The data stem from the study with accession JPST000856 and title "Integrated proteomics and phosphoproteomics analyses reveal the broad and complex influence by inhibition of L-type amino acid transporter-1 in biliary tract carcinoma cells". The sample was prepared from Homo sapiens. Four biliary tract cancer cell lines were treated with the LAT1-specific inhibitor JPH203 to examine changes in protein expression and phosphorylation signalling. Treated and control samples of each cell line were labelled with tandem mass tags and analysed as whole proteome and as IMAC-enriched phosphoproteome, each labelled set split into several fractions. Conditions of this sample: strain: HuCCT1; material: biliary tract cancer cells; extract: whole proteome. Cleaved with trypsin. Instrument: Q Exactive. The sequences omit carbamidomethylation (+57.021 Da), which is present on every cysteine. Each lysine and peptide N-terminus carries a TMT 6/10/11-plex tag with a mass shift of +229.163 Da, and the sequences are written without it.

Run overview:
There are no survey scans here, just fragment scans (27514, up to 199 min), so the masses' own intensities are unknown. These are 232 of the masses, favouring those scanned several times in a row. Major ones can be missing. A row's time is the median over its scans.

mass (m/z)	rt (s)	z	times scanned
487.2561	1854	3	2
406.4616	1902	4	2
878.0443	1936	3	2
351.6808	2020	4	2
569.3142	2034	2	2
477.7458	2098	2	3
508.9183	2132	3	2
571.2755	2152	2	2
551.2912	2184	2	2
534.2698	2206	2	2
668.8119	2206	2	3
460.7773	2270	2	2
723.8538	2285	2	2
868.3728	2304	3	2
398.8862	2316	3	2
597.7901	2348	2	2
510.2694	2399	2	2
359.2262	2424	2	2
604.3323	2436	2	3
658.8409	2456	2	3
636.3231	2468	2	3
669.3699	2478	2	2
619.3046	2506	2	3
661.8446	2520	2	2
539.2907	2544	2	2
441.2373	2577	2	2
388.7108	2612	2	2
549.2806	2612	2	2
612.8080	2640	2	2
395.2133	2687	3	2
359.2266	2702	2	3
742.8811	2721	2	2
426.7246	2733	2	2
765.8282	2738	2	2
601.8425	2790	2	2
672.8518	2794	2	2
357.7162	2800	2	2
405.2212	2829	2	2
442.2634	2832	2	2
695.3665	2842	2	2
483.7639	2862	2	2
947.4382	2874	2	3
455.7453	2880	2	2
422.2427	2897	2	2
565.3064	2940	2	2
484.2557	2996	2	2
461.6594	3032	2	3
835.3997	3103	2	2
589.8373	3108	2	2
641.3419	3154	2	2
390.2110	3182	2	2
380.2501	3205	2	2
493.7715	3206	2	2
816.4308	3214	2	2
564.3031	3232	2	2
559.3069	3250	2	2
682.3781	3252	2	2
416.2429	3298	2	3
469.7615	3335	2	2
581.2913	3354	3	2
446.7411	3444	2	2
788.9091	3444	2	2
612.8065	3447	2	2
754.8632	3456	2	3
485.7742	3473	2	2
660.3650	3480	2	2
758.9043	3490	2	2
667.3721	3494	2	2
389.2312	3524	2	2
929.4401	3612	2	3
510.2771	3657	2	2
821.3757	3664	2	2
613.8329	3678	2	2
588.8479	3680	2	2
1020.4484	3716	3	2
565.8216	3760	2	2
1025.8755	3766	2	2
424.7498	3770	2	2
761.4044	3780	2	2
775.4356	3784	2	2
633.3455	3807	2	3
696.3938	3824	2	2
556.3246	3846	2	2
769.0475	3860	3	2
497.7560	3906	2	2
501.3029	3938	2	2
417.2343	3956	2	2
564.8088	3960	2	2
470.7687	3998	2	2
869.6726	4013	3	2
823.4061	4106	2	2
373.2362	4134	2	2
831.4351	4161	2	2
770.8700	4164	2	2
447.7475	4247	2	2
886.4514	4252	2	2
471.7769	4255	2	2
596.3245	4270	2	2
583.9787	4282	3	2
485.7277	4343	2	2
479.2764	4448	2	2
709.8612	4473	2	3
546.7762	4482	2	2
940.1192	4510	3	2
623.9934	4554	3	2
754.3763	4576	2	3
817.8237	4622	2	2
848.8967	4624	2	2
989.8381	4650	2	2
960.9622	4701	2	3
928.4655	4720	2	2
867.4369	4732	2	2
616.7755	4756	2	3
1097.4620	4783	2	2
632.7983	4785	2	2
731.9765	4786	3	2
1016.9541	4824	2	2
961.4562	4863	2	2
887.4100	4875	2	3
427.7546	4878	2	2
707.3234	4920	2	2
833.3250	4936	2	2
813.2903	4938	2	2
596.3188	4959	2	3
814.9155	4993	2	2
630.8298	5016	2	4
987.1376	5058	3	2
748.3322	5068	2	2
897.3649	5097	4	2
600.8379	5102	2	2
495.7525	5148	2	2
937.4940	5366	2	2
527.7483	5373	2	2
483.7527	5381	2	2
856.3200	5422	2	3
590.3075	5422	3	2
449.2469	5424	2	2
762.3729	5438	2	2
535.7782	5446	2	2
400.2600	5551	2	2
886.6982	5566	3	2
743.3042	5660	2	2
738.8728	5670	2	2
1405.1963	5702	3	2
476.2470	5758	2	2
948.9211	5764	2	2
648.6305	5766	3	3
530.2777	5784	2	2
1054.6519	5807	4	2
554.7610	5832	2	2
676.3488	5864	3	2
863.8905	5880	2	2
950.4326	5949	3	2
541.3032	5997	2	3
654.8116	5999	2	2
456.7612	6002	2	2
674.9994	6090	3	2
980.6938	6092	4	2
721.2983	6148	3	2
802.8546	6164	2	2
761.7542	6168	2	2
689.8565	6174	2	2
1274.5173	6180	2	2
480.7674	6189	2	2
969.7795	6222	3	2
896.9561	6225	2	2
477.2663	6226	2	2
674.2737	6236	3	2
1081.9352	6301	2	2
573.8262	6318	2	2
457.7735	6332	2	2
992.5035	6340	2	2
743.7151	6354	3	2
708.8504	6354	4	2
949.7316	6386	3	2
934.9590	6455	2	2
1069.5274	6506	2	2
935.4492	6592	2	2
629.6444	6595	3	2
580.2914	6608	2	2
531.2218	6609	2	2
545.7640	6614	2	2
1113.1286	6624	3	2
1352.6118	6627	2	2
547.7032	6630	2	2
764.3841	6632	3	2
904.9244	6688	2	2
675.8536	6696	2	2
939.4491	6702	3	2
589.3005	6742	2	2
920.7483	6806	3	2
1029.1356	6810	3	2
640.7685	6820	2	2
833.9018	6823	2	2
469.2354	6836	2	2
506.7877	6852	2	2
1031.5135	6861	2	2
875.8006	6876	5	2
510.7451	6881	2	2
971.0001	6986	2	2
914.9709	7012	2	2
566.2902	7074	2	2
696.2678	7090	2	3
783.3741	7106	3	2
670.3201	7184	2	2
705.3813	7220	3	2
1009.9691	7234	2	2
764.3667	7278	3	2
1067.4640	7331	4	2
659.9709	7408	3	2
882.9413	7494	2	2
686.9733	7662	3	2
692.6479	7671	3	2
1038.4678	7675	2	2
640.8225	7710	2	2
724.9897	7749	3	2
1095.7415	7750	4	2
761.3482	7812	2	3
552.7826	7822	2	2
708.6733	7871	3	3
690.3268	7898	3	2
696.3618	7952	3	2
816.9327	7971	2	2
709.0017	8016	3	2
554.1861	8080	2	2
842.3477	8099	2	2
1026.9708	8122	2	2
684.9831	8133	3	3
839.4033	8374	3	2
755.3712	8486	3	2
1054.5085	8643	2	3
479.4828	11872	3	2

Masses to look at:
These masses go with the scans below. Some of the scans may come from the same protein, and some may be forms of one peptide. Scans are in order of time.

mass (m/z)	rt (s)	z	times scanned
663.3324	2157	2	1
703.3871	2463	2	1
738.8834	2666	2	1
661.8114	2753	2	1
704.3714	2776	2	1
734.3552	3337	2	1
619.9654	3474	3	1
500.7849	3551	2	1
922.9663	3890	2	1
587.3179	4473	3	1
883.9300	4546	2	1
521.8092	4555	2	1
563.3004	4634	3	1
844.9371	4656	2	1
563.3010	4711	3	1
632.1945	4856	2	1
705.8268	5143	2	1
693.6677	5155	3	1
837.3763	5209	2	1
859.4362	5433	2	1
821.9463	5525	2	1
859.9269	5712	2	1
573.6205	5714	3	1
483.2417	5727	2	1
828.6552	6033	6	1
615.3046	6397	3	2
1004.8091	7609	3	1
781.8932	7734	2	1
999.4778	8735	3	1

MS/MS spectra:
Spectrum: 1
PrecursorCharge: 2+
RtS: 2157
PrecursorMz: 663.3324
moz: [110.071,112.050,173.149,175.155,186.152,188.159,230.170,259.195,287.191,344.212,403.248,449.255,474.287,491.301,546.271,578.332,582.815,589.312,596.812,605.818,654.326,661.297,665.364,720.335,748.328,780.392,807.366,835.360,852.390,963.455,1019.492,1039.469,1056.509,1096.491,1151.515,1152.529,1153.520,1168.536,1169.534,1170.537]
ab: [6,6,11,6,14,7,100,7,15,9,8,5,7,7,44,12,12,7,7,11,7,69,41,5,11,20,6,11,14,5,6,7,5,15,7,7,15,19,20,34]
Fragment annotation:
y2 +KD	491.301
y3 +S	578.332
y4 +S	665.364
y5 +D	780.392
y8 +GSD	1039.469
b1 +G	287.191
b2 +G	344.212
b4 +SD	546.271
b5 +D	661.297
b6 +S	748.328
b7 +S	835.360
b8^2 +K	596.812
a1	259.195
a3	403.248
a6	720.335
a7	807.366
precursor-H2O^2	654.326
intact tag	230.170
Putative peptide: GGSDDSSKD (secure, 99%)

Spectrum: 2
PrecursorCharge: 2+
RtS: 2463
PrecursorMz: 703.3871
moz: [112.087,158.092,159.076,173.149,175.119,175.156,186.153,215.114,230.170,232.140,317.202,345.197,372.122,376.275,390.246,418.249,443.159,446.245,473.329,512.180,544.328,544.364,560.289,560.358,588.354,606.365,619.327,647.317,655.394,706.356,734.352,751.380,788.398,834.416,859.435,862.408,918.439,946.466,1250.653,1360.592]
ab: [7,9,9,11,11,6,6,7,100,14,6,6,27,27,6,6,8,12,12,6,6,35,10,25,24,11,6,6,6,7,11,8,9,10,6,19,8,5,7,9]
Fragment annotation:
y1 +K	376.275
y3 +PA	544.364
b1 +S	317.202
b2 +E	446.245
b3 +N	560.289
b4 +S	647.317
b5 +S	734.352
b6 +Q	862.408
y4-NH3	655.394
a2	418.249
a4	619.327
a5	706.356
a6	834.416
intact tag	230.170
Putative peptide: SENSSQPAK (secure, 99%)

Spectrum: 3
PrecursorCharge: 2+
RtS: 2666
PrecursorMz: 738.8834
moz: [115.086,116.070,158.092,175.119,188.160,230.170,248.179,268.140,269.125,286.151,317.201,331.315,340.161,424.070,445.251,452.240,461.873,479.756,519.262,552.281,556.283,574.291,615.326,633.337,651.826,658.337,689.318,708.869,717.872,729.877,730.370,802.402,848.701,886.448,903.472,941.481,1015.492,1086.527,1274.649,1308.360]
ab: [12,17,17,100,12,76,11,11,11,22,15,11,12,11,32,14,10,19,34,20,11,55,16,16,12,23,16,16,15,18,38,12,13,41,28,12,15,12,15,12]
Fragment annotation:
y1 +R	175.119
y4 +AAQ	445.251
y5 +E	574.291
y6 +D	689.318
y7 +L	802.402
y8^2 +R	479.756
b1 +S	317.201
b3 +SD	519.262
b6 +RLD	903.472
b6^2	452.240
b8^2 +EA	552.281
b10^2 +AQ	651.826
y1-NH3	158.092
y2-NH3	286.151
y5-H2O	556.283
y8-NH3	941.481
b4-NH3	658.337
b6-NH3	886.448
b7-NH3	1015.492
b8-NH3	1086.527
precursor-H2O^2	729.877
precursor-NH3^2	730.370
intact tag	230.170
Putative peptide: SSDRLDEAAQR (secure, 99%)

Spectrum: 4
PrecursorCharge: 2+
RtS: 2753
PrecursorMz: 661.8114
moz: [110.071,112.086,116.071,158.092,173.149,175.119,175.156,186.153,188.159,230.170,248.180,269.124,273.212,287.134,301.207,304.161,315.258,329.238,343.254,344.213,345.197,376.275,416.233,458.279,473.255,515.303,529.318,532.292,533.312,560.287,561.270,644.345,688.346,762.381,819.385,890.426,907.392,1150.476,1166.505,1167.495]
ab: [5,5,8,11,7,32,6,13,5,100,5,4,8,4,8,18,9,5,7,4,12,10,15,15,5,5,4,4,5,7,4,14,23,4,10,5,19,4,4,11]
Fragment annotation:
y1 +R	175.119
y2 +E	304.161
y8	907.392
b1 +A	301.207
b2 +D	416.233
b3 +G	473.255
b4 +S	560.287
b5 +Q	688.346
b6 +M	819.385
b7 +A	890.426
y1-NH3	158.092
y2-NH3	287.134
a1	273.212
a4	532.292
R-NH3 immonium	112.086
intact tag	230.170
Putative peptide: ADGSQMAEER (secure, 99%)

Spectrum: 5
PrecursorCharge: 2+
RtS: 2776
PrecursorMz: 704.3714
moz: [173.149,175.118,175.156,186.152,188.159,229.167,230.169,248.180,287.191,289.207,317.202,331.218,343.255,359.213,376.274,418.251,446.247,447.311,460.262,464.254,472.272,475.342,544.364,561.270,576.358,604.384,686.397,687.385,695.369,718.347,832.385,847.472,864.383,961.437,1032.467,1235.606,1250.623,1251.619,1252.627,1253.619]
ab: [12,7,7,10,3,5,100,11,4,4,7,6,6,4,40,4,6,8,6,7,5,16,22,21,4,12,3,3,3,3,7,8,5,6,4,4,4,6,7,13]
Against scan 2, this peptide measures about 1.97 Da heavier. Recurring here: that scan's b1, b2, y1 and y3. Shifted by that mass: scan 2's b6 to 864.383.
Fragment annotation:
y1 +K	376.274
y2 +A	447.311
y3 +P	544.364
y6 +SSQ[Deamidated]	847.472
b1 +S	317.202
b2 +E	446.247
b3 +N[Deamidated]	561.270
b6 +SSQ[Deamidated]	864.383
b7 +P	961.437
b8 +A	1032.467
a1	289.207
a2	418.251
precursor-H2O^2	695.369
intact tag	230.169
Putative peptide: SEN[Deamidated]SSQ[Deamidated]PAK (secure, 99%)

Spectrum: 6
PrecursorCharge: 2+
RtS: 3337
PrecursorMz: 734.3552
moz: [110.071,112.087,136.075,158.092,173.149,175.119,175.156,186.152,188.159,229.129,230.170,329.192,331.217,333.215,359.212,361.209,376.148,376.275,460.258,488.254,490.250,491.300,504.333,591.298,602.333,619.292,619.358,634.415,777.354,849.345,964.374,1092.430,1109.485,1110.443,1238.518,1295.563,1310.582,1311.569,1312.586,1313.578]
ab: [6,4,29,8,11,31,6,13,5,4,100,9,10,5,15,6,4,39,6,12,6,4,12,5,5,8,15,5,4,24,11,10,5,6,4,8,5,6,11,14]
Fragment annotation:
y1 +K	376.275
y2 +D	491.300
y3 +Q	619.358
y7	1109.485
b1 +E	359.212
b2 +E	488.254
b3 +M	619.292
b5 +DD	849.345
b7 +QD	1092.430
y3-NH3	602.333
a1	331.217
a2	460.258
a3	591.298
intact tag	230.170
Putative peptide: EEMDDQDK (secure, 99%)

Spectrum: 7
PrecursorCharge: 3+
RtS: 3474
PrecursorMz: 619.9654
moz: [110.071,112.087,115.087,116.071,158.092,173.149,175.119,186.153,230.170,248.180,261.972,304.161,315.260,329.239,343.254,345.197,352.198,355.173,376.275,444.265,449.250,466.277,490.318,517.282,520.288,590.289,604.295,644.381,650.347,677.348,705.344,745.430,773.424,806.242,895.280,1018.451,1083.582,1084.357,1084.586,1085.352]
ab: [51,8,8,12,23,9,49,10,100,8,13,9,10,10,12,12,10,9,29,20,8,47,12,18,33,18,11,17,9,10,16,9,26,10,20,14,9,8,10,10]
Fragment annotation:
y1 +R	175.119
y2 +E	304.161
y5 +TAN	590.289
b1 +L	343.254
b7	1018.451
y1-NH3	158.092
y6-H2O^2	355.173
a1	315.260
IHT internal	352.198
H immonium	110.071
R-NH3 immonium	112.087
intact tag	230.170
Putative peptide: LNSN[Deamidated]DEDIHTANER (uncertain, 40%) / LN[Deamidated]SNDEDIHTANER (outside chance, 20%) / anything else (uncertain, 40%)

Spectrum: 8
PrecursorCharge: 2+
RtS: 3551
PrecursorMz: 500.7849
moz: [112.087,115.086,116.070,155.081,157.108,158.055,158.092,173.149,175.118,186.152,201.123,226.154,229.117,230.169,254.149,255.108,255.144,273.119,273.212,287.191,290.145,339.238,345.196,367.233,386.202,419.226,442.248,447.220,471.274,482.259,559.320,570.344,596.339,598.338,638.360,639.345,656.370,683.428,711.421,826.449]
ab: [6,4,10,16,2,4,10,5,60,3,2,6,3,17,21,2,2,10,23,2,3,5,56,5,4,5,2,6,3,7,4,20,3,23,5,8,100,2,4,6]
Fragment annotation:
y1 +R	175.118
y2 +D	290.145
y5 +GVL	559.320
y6 +P	656.370
b1 +D	345.196
b2 +P	442.248
b4 +GV	598.338
b5 +L	711.421
b6 +D	826.449
y1-H2O	157.108
y1-NH3	158.092
y2-NH3	273.119
y3-NH3	386.202
y6-H2O	638.360
y6-NH3	639.345
a3	471.274
a4	570.344
a5	683.428
PG internal	155.081
LD-CO internal	201.123
LD internal	229.117
PGV internal	254.149
PGVL internal	367.233
PGVLD internal	482.259
R-NH3 immonium	112.087
intact tag	230.169
Putative peptide: DPGVLDR (secure, 98%)

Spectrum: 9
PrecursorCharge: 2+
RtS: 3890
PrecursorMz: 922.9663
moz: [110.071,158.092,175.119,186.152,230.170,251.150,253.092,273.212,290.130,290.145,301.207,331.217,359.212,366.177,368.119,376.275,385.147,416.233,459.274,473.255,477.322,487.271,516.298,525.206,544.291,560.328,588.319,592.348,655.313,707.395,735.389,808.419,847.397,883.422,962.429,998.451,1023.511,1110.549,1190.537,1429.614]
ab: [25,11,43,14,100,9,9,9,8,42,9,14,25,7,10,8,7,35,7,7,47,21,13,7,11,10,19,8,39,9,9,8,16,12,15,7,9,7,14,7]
Fragment annotation:
y1 +K	376.275
y2 +T	477.322
y3 +D	592.348
y5 +SQ[Deamidated]	808.419
y8 +GGT	1023.511
y9 +S	1110.549
b1 +E	359.212
b2 +Q	487.271
b3 +T	588.319
b4 +F	735.389
a1	331.217
a2	459.274
a3	560.328
a4	707.395
intact tag	230.170
Putative peptide: EQTFSGGTSQ[Deamidated]DTK (secure, 98%)

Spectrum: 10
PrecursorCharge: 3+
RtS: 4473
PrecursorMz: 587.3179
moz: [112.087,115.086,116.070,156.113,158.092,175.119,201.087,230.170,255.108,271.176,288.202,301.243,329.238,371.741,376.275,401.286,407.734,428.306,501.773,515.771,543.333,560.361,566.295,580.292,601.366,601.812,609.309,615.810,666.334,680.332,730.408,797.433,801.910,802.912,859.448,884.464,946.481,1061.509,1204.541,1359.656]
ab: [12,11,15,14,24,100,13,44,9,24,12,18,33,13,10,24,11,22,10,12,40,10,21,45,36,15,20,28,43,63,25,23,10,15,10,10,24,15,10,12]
Fragment annotation:
y1 +R	175.119
y2 +I	288.202
y3 +I	401.286
y5 +AE	601.366
y6 +E	730.408
y7 +E	859.448
y8 +S	946.481
y9 +D	1061.509
y10^2 +R	609.309
b1 +V	329.238
b2 +V	428.306
b3 +D	543.333
b5^2 +RD	407.734
b7^2 +SE	515.771
b8^2 +E	580.292
b9^2 +A	615.810
b10 +E	1359.656
b10^2	680.332
y1-NH3	158.092
y2-NH3	271.176
b5-NH3	797.433
b6-NH3	884.464
a1	301.243
EA internal	201.087
R-NH3 immonium	112.087
intact tag	230.170
Putative peptide: VVDRDSEEAEIIR (secure, 99%)

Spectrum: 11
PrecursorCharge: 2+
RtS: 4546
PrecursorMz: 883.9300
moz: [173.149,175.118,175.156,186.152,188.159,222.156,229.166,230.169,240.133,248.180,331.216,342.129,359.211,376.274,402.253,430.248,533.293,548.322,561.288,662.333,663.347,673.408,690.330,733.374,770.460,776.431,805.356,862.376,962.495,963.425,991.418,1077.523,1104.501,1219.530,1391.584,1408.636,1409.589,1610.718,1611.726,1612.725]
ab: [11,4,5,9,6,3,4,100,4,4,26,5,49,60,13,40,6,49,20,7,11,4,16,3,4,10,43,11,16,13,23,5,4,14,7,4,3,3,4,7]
Fragment annotation:
y1 +K	376.274
y3 +GN[Deamidated]	548.322
y4 +D	663.347
y5 +I	776.431
y7 +GE	962.495
y8 +D	1077.523
y11 +AME	1408.636
b1 +E	359.211
b2 +A	430.248
b3 +M	561.288
b4 +E	690.330
b5 +D	805.356
b6 +G	862.376
b7 +E	991.418
b8 +I	1104.501
b9 +D	1219.530
b11 +GN[Deamidated]	1391.584
a1	331.216
a2	402.253
a3	533.293
a4	662.333
a7	963.425
intact tag	230.169
Putative peptide: EAMEDGEIDGN[Deamidated]K (secure, 99%)

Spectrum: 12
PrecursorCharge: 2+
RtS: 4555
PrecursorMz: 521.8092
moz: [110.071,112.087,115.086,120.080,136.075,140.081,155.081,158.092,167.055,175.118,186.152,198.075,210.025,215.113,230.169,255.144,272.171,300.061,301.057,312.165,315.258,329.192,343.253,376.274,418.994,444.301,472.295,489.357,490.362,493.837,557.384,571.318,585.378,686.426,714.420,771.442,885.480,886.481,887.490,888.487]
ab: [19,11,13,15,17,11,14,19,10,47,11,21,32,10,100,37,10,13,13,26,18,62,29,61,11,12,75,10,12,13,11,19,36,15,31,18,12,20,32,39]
Fragment annotation:
y1 +R	175.118
y2 +P	272.171
y3 +G	329.192
y5 +LQ[Deamidated]	571.318
b1 +L	343.253
b2 +E	472.295
b3 +L	585.378
b4 +Q[Deamidated]	714.420
b5 +G	771.442
y1-NH3	158.092
y2-NH3	255.144
y3-NH3	312.165
a1	315.258
a2	444.301
a3	557.384
a4	686.426
GP internal	155.081
R-NH3 immonium	112.087
intact tag	230.169
Putative peptide: LELQ[Deamidated]GPR (secure, 98%)

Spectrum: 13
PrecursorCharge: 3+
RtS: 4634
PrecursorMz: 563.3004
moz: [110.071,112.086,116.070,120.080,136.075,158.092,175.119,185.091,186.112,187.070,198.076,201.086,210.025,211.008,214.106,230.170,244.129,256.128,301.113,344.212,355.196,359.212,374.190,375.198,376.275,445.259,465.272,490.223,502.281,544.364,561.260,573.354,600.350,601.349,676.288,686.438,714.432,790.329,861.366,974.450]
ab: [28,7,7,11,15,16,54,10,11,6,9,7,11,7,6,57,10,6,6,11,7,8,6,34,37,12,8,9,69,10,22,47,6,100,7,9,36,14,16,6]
Fragment annotation:
y1 +R	175.119
y3 +AE	375.198
y4 +N[Deamidated]	490.223
y5 +A	561.260
y6 +D	676.288
y7 +N	790.329
y8 +A	861.366
y9 +L	974.450
b1 +N	344.212
b2 +T	445.259
b3 +G	502.281
b4 +V	601.349
b5 +I	714.432
y1-NH3	158.092
a4	573.354
a5	686.438
DA internal	187.070
AE internal	201.086
AND internal	301.113
R-NH3 immonium	112.086
intact tag	230.170
Putative peptide: NTGVILANDAN[Deamidated]AER (secure, 99%)

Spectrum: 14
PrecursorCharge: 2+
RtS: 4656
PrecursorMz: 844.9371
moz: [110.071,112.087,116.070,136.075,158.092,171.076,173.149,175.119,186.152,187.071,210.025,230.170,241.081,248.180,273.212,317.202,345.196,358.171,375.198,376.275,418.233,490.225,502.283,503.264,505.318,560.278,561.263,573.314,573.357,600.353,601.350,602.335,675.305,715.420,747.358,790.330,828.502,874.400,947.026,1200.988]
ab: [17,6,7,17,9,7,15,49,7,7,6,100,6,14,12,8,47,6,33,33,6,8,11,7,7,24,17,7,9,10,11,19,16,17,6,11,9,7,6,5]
Compared with scan 13, the neutral mass is about 0.98 Da heavier. Recurring here: that scan's y1, y3 and y7. Shifted by that mass: scan 13's b1 to 345.196, b3 to 503.264, b4 to 602.335, b5 to 715.420.
Fragment annotation:
y1 +R	175.119
y3 +AE	375.198
y5 +AN	560.278
y6 +D	675.305
y7 +N[Deamidated]	790.330
b1 +N[Deamidated]	345.196
b3 +TG	503.264
b4 +V	602.335
b5 +I	715.420
b6 +L	828.502
y1-NH3	158.092
y3-NH3	358.171
a1	317.202
AN[Deamidated] internal	187.071
R-NH3 immonium	112.087
intact tag	230.170
Putative peptide: N[Deamidated]TGVILAN[Deamidated]DANAER (uncertain, 55%) / N[Deamidated]TGVILANDAN[Deamidated]AER (uncertain, 45%)

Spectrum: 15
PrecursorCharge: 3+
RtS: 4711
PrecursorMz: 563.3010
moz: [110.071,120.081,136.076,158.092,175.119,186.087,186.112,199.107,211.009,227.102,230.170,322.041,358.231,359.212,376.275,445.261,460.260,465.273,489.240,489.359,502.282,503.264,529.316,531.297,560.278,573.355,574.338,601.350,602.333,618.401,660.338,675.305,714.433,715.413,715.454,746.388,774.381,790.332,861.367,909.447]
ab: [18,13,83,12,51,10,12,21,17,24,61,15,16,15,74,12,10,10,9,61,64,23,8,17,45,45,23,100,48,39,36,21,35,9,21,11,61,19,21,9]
Same precursor as scan 13. A modification may sit on another residue here, which would move the fragments between the two sites. The peaks in common include scan 13's b2, b3, b4, b5, y1, y7 and y8.
Fragment annotation:
y1 +R	175.119
y4 +NAE	489.240
y5 +A	560.278
y6 +D	675.305
y7 +N[Deamidated]	790.332
y8 +A	861.367
b2 +NT	445.261
b3 +G	502.282
b4 +V	601.350
b5 +I	714.433
y1-NH3	158.092
a4	573.355
intact tag	230.170
Putative peptide: NTGVILAN[Deamidated]DANAER (secure, 99%)

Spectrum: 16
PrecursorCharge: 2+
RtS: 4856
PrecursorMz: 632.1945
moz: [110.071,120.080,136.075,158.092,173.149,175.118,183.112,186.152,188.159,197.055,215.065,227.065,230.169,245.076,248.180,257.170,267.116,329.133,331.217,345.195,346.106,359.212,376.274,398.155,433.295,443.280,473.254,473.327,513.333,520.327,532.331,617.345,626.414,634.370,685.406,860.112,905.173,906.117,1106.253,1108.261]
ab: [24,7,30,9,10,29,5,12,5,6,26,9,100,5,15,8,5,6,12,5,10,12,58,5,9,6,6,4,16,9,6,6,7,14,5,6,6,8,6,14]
Fragment annotation: no ion series assigned
Putative peptide: none found

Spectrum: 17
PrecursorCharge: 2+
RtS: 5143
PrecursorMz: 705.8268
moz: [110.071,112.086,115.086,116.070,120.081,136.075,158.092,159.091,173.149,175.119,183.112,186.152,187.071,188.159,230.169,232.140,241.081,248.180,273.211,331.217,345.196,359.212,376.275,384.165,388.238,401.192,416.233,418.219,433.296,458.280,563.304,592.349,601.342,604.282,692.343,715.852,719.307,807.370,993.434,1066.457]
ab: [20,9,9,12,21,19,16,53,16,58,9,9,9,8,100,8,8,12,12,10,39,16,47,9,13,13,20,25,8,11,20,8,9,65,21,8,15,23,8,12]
Fragment annotation:
y1 +R	175.119
y2 +G	232.140
y3 +W	418.219
y5 +GE	604.282
y6 +N[Deamidated]	719.307
y9 +AFE	1066.457
b1 +D	345.196
b2 +A	416.233
b3 +F	563.304
b4 +E	692.343
b5 +N[Deamidated]	807.370
b7 +GE	993.434
y1-NH3	158.092
y3-NH3	401.192
a2	388.238
GE internal	187.071
R-NH3 immonium	112.086
F immonium	120.081
W immonium	159.091
intact tag	230.169
Putative peptide: DAFEN[Deamidated]GEWGR (secure, 99%)

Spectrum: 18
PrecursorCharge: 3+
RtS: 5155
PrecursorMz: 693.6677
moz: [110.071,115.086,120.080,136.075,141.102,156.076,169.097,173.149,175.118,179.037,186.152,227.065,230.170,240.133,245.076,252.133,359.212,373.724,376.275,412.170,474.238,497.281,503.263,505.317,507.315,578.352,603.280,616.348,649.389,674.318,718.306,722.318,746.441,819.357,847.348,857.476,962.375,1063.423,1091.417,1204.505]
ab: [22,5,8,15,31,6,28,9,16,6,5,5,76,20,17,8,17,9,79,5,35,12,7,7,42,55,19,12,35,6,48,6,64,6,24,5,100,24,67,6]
Fragment annotation:
y1 +K	376.275
y2 +M	507.315
y3 +A	578.352
y4 +A	649.389
y5 +P	746.441
y5^2	373.724
b1 +E	359.212
b2 +D	474.238
b3 +E	603.280
b4 +D	718.306
b5 +E	847.348
b6 +D	962.375
b7 +E	1091.417
b8 +I	1204.505
y6-H2O	857.476
a5	819.357
a7	1063.423
PA-CO internal	141.102
PA internal	169.097
DE-H2O internal	227.065
PAA internal	240.133
DE internal	245.076
intact tag	230.170
Putative peptide: EDEDEDEIEPAAMK (secure, 99%)

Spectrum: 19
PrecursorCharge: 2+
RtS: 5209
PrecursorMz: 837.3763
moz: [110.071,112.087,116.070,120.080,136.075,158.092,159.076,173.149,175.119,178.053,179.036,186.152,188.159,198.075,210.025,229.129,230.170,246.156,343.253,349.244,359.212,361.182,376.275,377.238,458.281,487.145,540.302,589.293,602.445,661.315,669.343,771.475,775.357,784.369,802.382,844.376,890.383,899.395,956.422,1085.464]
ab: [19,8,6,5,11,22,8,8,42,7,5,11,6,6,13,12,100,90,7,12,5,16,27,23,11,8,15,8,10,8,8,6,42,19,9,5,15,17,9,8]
Fragment annotation:
y1 +R	175.119
y2 +A	246.156
y3 +D	361.182
y5 +LD	589.293
y7 +GQ[Deamidated]	775.357
y8 +N[Deamidated]	890.383
b1 +F	377.238
b2 +Y	540.302
b3 +E	669.343
b4 +D	784.369
b5 +N[Deamidated]	899.395
b6 +G	956.422
b7 +Q[Deamidated]	1085.464
y1-NH3	158.092
y2-NH3	229.129
a1	349.244
R-NH3 immonium	112.087
F immonium	120.080
Y immonium	136.075
intact tag	230.170
Putative peptide: FYEDN[Deamidated]GQ[Deamidated]LDDAR (secure, 99%)

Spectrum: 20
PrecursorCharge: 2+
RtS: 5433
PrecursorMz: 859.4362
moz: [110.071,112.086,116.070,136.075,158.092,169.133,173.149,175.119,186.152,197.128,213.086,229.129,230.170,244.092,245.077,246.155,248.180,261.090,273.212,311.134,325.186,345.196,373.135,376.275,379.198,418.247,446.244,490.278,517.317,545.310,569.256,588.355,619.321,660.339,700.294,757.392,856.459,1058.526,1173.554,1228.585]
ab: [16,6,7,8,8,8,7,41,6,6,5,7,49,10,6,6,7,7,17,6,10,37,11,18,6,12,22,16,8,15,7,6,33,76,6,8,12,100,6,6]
Fragment annotation:
y1 +R	175.119
y2 +A	246.155
y4 +ML	490.278
y5 +E	619.321
y9	1058.526
y10 +D	1173.554
b1 +D	345.196
b2 +T	446.244
b3 +V	545.310
b4 +D	660.339
b5 +P	757.392
b6 +V	856.459
b9 +QDE	1228.585
y1-NH3	158.092
y2-NH3	229.129
a2	418.247
a3	517.317
PV-CO internal	169.133
PV internal	197.128
DP internal	213.086
QD internal	244.092
DE internal	245.077
EM internal	261.090
PVQ internal	325.186
QDE internal	373.135
PVQDE internal	569.256
PVQDEM internal	700.294
R-NH3 immonium	112.086
intact tag	230.170
Putative peptide: DTVDPVQDEMLAR (secure, 99%)

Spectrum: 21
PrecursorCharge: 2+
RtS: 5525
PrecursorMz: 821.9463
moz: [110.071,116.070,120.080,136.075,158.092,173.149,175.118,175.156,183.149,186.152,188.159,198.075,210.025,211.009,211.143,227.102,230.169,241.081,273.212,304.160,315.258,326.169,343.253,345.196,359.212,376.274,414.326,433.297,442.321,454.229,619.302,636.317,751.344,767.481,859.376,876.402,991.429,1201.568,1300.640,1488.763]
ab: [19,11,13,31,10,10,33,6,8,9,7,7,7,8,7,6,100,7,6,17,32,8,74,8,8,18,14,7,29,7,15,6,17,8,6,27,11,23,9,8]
Fragment annotation:
y1 +R	175.118
y2 +E	304.160
y5 +SVE	619.302
y7 +QE	876.402
y8 +N[Deamidated]	991.429
y10 +PL	1201.568
y11 +V	1300.640
b1 +L	343.253
b2 +V	442.321
b5 +PLN[Deamidated]	767.481
y1-NH3	158.092
y7-NH3	859.376
a1	315.258
a2	414.326
PL-CO internal	183.149
PL internal	211.143
PLN[Deamidated] internal	326.169
PLN[Deamidated]Q internal	454.229
intact tag	230.169
Putative peptide: LVPLN[Deamidated]QESVEER (secure, 99%)

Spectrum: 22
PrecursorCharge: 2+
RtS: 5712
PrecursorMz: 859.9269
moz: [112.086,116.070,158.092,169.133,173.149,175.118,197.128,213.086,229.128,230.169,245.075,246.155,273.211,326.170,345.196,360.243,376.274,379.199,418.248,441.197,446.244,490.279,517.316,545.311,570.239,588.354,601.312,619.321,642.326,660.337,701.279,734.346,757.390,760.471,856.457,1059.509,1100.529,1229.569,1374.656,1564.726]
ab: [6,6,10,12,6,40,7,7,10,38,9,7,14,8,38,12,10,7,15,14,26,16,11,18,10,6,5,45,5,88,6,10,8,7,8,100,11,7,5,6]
Relative to scan 20, this peptide measures about 0.98 Da heavier. The peaks in common include scan 20's b3, b4, b5, b6, y1, y2, y4 and y5. Shifted by that mass: that scan's b9 to 1229.569, y9 to 1059.509.
Fragment annotation:
y1 +R	175.118
y2 +A	246.155
y4 +ML	490.279
y5 +E	619.321
y6 +D	734.346
y9 +PVQ[Deamidated]	1059.509
y12 +TVD	1374.656
b1 +D	345.196
b2 +T	446.244
b3 +V	545.311
b4 +D	660.337
b5 +P	757.390
b6 +V	856.457
b8 +Q[Deamidated]D	1100.529
b9 +E	1229.569
y1-NH3	158.092
y2-NH3	229.128
y5-H2O	601.312
b4-H2O	642.326
a2	418.248
a3	517.316
PV-CO internal	169.133
PV internal	197.128
DP internal	213.086
Q[Deamidated]D internal	245.075
PVQ[Deamidated] internal	326.170
DPVQ[Deamidated] internal	441.197
PVQ[Deamidated]DE internal	570.239
PVQ[Deamidated]DEM internal	701.279
R-NH3 immonium	112.086
intact tag	230.169
Putative peptide: DTVDPVQ[Deamidated]DEMLAR (secure, 99%)

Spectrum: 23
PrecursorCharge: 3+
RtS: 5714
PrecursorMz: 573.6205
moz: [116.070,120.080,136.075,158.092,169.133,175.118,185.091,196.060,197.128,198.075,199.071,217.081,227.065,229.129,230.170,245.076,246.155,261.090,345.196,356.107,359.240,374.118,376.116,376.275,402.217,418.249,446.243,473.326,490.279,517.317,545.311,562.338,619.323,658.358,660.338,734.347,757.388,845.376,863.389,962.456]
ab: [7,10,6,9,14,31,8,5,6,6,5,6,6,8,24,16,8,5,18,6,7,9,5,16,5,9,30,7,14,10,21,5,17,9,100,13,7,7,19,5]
The same neutral mass as scan 22, at another charge and at about the same time. Recurring here: that scan's b3, b4, b5, y1, y2, y4, y5 and y6.
Fragment annotation:
y1 +R	175.118
y2 +A	246.155
y3 +L	359.240
y4 +M	490.279
y5 +E	619.323
y6 +D	734.347
y7 +Q[Deamidated]	863.389
y8 +V	962.456
b1 +D	345.196
b2 +T	446.243
b3 +V	545.311
b4 +D	660.338
b5 +P	757.388
y1-NH3	158.092
y2-NH3	229.129
y7-H2O	845.376
a2	418.249
a3	517.317
PV-CO internal	169.133
PV internal	197.128
Q[Deamidated]D-CO internal	217.081
Q[Deamidated]D internal	245.076
EM internal	261.090
Q[Deamidated]DE-H2O internal	356.107
Q[Deamidated]DE internal	374.118
DEM internal	376.116
intact tag	230.170
Putative peptide: DTVDPVQ[Deamidated]DEMLAR (secure, 99%)

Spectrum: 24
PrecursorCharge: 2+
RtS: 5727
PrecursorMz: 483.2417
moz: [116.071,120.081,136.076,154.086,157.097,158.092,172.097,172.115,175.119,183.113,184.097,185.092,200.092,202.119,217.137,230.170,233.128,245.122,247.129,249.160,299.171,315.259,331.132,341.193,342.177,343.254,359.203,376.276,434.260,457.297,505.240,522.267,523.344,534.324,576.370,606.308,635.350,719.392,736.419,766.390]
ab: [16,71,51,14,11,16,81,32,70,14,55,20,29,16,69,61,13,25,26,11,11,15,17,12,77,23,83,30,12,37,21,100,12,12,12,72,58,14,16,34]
Fragment annotation: no ion series assigned
Putative peptide: unassigned

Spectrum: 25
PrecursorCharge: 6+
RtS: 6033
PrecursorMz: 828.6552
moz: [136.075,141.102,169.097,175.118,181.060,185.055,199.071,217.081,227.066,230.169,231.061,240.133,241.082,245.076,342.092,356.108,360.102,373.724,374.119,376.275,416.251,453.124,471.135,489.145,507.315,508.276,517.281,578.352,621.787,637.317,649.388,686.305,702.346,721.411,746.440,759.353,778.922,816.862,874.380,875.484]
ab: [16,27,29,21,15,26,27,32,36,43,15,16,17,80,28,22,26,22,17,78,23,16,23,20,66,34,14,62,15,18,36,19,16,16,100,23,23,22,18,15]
Against scan 18, this peptide measures about 2887.91 Da heavier. The peaks in common include that scan's y1, y2, y3, y4, y5 and y5^2.
Fragment annotation:
y1 +K	376.275
y2 +M	507.315
y3 +A	578.352
y4 +A	649.388
y5 +P	746.440
y5^2	373.724
y6 +E	875.484
b3^2 +KED	416.251
b6^2 +S[Phospho]DE	621.787
b7^2 +E	686.305
b5-H3PO4^2	508.276
b7-H3PO4^2	637.317
b9-H3PO4^2	759.353
b10-H3PO4^2	816.862
b11-H3PO4^2	874.380
PA-CO internal	141.102
PA internal	169.097
ED-CO internal	217.081
ED-H2O internal	227.066
DD internal	231.061
PAA internal	240.133
ED internal	245.076
EDD-H2O internal	342.092
DEE-H2O internal	356.108
EDD internal	360.102
DEE internal	374.119
EEDD internal	489.145
intact tag	230.169
Putative peptide: KEDS[Phospho]DEEEDDDS[Phospho]EEDEEDDEDEDEDEDEIEPAAMK (probable, 90%)

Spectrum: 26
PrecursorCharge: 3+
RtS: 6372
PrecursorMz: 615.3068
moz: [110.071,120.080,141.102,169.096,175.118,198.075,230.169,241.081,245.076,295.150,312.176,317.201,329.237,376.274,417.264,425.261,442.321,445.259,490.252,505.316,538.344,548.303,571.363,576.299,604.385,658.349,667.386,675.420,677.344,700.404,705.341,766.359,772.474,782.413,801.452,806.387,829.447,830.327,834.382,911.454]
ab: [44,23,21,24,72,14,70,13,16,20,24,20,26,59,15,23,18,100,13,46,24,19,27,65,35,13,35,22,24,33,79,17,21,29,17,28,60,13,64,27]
Fragment annotation:
y1 +R	175.118
y2 +H	312.176
y3 +I	425.261
y4 +L	538.344
y5 +E	667.386
y6 +D	782.413
y7 +Q[Deamidated]	911.454
b1 +S	317.201
b2 +Q	445.259
b3 +M	576.299
b4 +E	705.341
b5 +E	834.382
y2-NH3	295.150
a2	417.264
a3	548.303
a4	677.344
a5	806.387
Q[Deamidated]D internal	245.076
H immonium	110.071
intact tag	230.169
Putative peptide: SQMEEVQ[Deamidated]DELIHR (secure, 99%)

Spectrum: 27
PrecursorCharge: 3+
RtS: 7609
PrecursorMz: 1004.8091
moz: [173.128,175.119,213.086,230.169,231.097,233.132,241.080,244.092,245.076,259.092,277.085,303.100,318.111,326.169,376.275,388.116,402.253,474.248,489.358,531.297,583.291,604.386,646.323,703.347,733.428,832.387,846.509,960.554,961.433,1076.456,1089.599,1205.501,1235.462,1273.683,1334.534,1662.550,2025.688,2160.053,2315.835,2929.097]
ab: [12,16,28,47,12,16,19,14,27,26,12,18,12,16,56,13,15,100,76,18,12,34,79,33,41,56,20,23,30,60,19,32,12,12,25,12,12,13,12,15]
Fragment annotation:
y1 +K	376.275
y2 +L	489.358
y3 +D	604.386
y4 +E	733.428
y5 +L	846.509
y6 +N	960.554
y7 +E	1089.599
b2 +AT	402.253
b3 +E	531.297
b4 +D	646.323
b5 +G	703.347
b6 +E	832.387
b7 +E	961.433
b8 +D	1076.456
b9 +E	1205.501
b10 +E	1334.534
TE-H2O internal	213.086
TE internal	231.097
EE-H2O internal	241.080
EN internal	244.092
ED internal	245.076
EE internal	259.092
EM[Oxidation] internal	277.085
intact tag	230.169
Putative peptide: ATEDGEEDEEM[Oxidation]IESIENLEDLK (secure, 99%)

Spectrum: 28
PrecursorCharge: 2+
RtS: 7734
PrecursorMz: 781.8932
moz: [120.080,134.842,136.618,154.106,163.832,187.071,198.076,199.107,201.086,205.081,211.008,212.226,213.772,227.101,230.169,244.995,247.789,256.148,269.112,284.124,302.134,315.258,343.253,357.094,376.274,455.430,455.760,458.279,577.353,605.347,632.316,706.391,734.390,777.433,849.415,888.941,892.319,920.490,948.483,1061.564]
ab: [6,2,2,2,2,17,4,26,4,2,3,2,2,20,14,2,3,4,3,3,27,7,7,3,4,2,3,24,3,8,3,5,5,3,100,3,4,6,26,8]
Fragment annotation:
y2 +EG	205.081
y3 +P	302.134
b1 +I	343.253
b2 +D	458.279
b3 +F	605.347
b4 +E	734.390
b5 +D	849.415
b6 +V	948.483
b7 +I	1061.564
y2-H2O	187.071
y3-H2O	284.124
a1	315.258
a3	577.353
a4	706.391
a6	920.490
EP-CO internal	199.107
AE internal	201.086
EP internal	227.101
F immonium	120.080
intact tag	230.169
Putative peptide: IDFEDVIAEPEG (secure, 99%)

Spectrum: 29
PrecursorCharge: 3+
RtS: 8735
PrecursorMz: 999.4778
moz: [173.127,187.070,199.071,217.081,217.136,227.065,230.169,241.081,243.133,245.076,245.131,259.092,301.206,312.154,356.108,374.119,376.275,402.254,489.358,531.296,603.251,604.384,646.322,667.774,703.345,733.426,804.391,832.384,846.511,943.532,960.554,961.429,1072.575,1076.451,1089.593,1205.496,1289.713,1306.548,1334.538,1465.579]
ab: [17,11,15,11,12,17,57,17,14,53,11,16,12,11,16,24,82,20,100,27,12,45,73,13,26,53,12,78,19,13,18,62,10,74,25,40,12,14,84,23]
Compared with scan 27, this peptide measures about 15.99 Da lighter. The peaks in common include that scan's b10, y1, y2, y3, y4, y5, y6 and y7.
Fragment annotation:
y1 +K	376.275
y2 +L	489.358
y3 +D	604.384
y4 +E	733.426
y5 +L	846.511
y6 +N	960.554
y7 +E	1089.593
y9 +SI	1289.713
b1 +A	301.206
b2 +T	402.254
b3 +E	531.296
b4 +D	646.322
b5 +G	703.345
b6 +E	832.384
b7 +E	961.429
b8 +D	1076.451
b9 +E	1205.496
b10 +E	1334.538
b11 +M	1465.579
y6-NH3	943.532
y7-NH3	1072.575
a6	804.391
a10	1306.548
GE internal	187.070
ES-H2O internal	199.071
ES internal	217.081
MI-CO internal	217.136
ED-H2O internal	227.065
EE-H2O internal	241.081
IE internal	243.133
ED internal	245.076
MI internal	245.131
EE internal	259.092
EED-H2O internal	356.108
EED internal	374.119
intact tag	230.169
Putative peptide: ATEDGEEDEEMIESIENLEDLK (secure, 99%)

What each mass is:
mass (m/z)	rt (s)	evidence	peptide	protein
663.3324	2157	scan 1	GGSDDSSKD	PARP1
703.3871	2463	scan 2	SENSSQPAK	NOP2
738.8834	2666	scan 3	SSDRLDEAAQR	XAB2
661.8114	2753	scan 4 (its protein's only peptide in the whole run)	ADGSQMAEER	NAA35 (rests on one peptide)
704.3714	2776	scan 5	SEN[Deamidated]SSQ[Deamidated]PAK	NOP2
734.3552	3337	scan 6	EEMDDQDK	THRAP3
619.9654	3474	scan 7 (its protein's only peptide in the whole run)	LNSN[Deamidated]DEDIHTANER (only a guess)	ASL, if the peptide is right (rests on one peptide)
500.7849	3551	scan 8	DPGVLDR	S100A11
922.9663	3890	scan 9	EQTFSGGTSQ[Deamidated]DTK	THRAP3
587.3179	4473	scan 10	VVDRDSEEAEIIR	PARP1
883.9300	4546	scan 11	EAMEDGEIDGN[Deamidated]K	NCL
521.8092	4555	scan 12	LELQ[Deamidated]GPR	NCL (or a close relative)
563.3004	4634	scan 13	NTGVILANDAN[Deamidated]AER	NOP2
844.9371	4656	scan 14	N[Deamidated]TGVILAN[Deamidated]DANAER (site uncertain)	NOP2
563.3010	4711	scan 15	NTGVILAN[Deamidated]DANAER	NOP2
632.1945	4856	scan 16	unassigned	-
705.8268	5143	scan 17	DAFEN[Deamidated]GEWGR	ALDH1L2
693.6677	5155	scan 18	EDEDEDEIEPAAMK	NCL
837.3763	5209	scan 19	FYEDN[Deamidated]GQ[Deamidated]LDDAR	XAB2
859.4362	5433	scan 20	DTVDPVQDEMLAR	MCM2
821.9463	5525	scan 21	LVPLN[Deamidated]QESVEER	NUP93
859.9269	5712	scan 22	DTVDPVQ[Deamidated]DEMLAR	MCM2
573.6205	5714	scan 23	DTVDPVQ[Deamidated]DEMLAR	MCM2
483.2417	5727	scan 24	unassigned	-
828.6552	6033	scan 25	KEDS[Phospho]DEEEDDDS[Phospho]EEDEEDDEDEDEDEDEIEPAAMK	NCL
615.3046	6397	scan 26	SQMEEVQ[Deamidated]DELIHR	EPS8
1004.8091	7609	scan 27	ATEDGEEDEEM[Oxidation]IESIENLEDLK	MCM2
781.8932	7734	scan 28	IDFEDVIAEPEG	CAV1
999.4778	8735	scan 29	ATEDGEEDEEMIESIENLEDLK	MCM2

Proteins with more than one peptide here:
- Scans 1 and 10: 2 peptides of Poly [ADP-ribose] polymerase 1 (PARP1, P09874). These scans cover residues 780-788 and 803-815 of its 1014 residues.
- Scans 2, 5, 13, 14 and 15: 2 peptides of 28S rRNA (cytosine(4447)-C(5))-methyltransferase (NOP2, P46087). These scans cover residues 408-421 and 616-624 of its 812 residues.
- Scans 3 and 19: 2 peptides of Pre-mRNA-splicing factor SYF1 (XAB2, Q9HCS7). These scans cover residues 189-199 and 404-415 of its 855 residues.
- Scans 6 and 9: 2 peptides of Thyroid hormone receptor-associated protein 3 (THRAP3, Q9Y2W1). These scans cover residues 203-215 and 428-435 of its 955 residues.
- Scans 11, 12, 18 and 25: 4 peptides of Nucleolin (NCL, P19338). These scans cover residues 142-176, 555-561 and 628-639 of its 710 residues. 1 of the peptides could also come from a close relative.
- Scans 20, 22, 23, 27 and 29: 2 peptides of DNA replication licensing factor MCM2 (MCM2, P49736). These scans cover residues 157-178 and 665-677 of its 904 residues.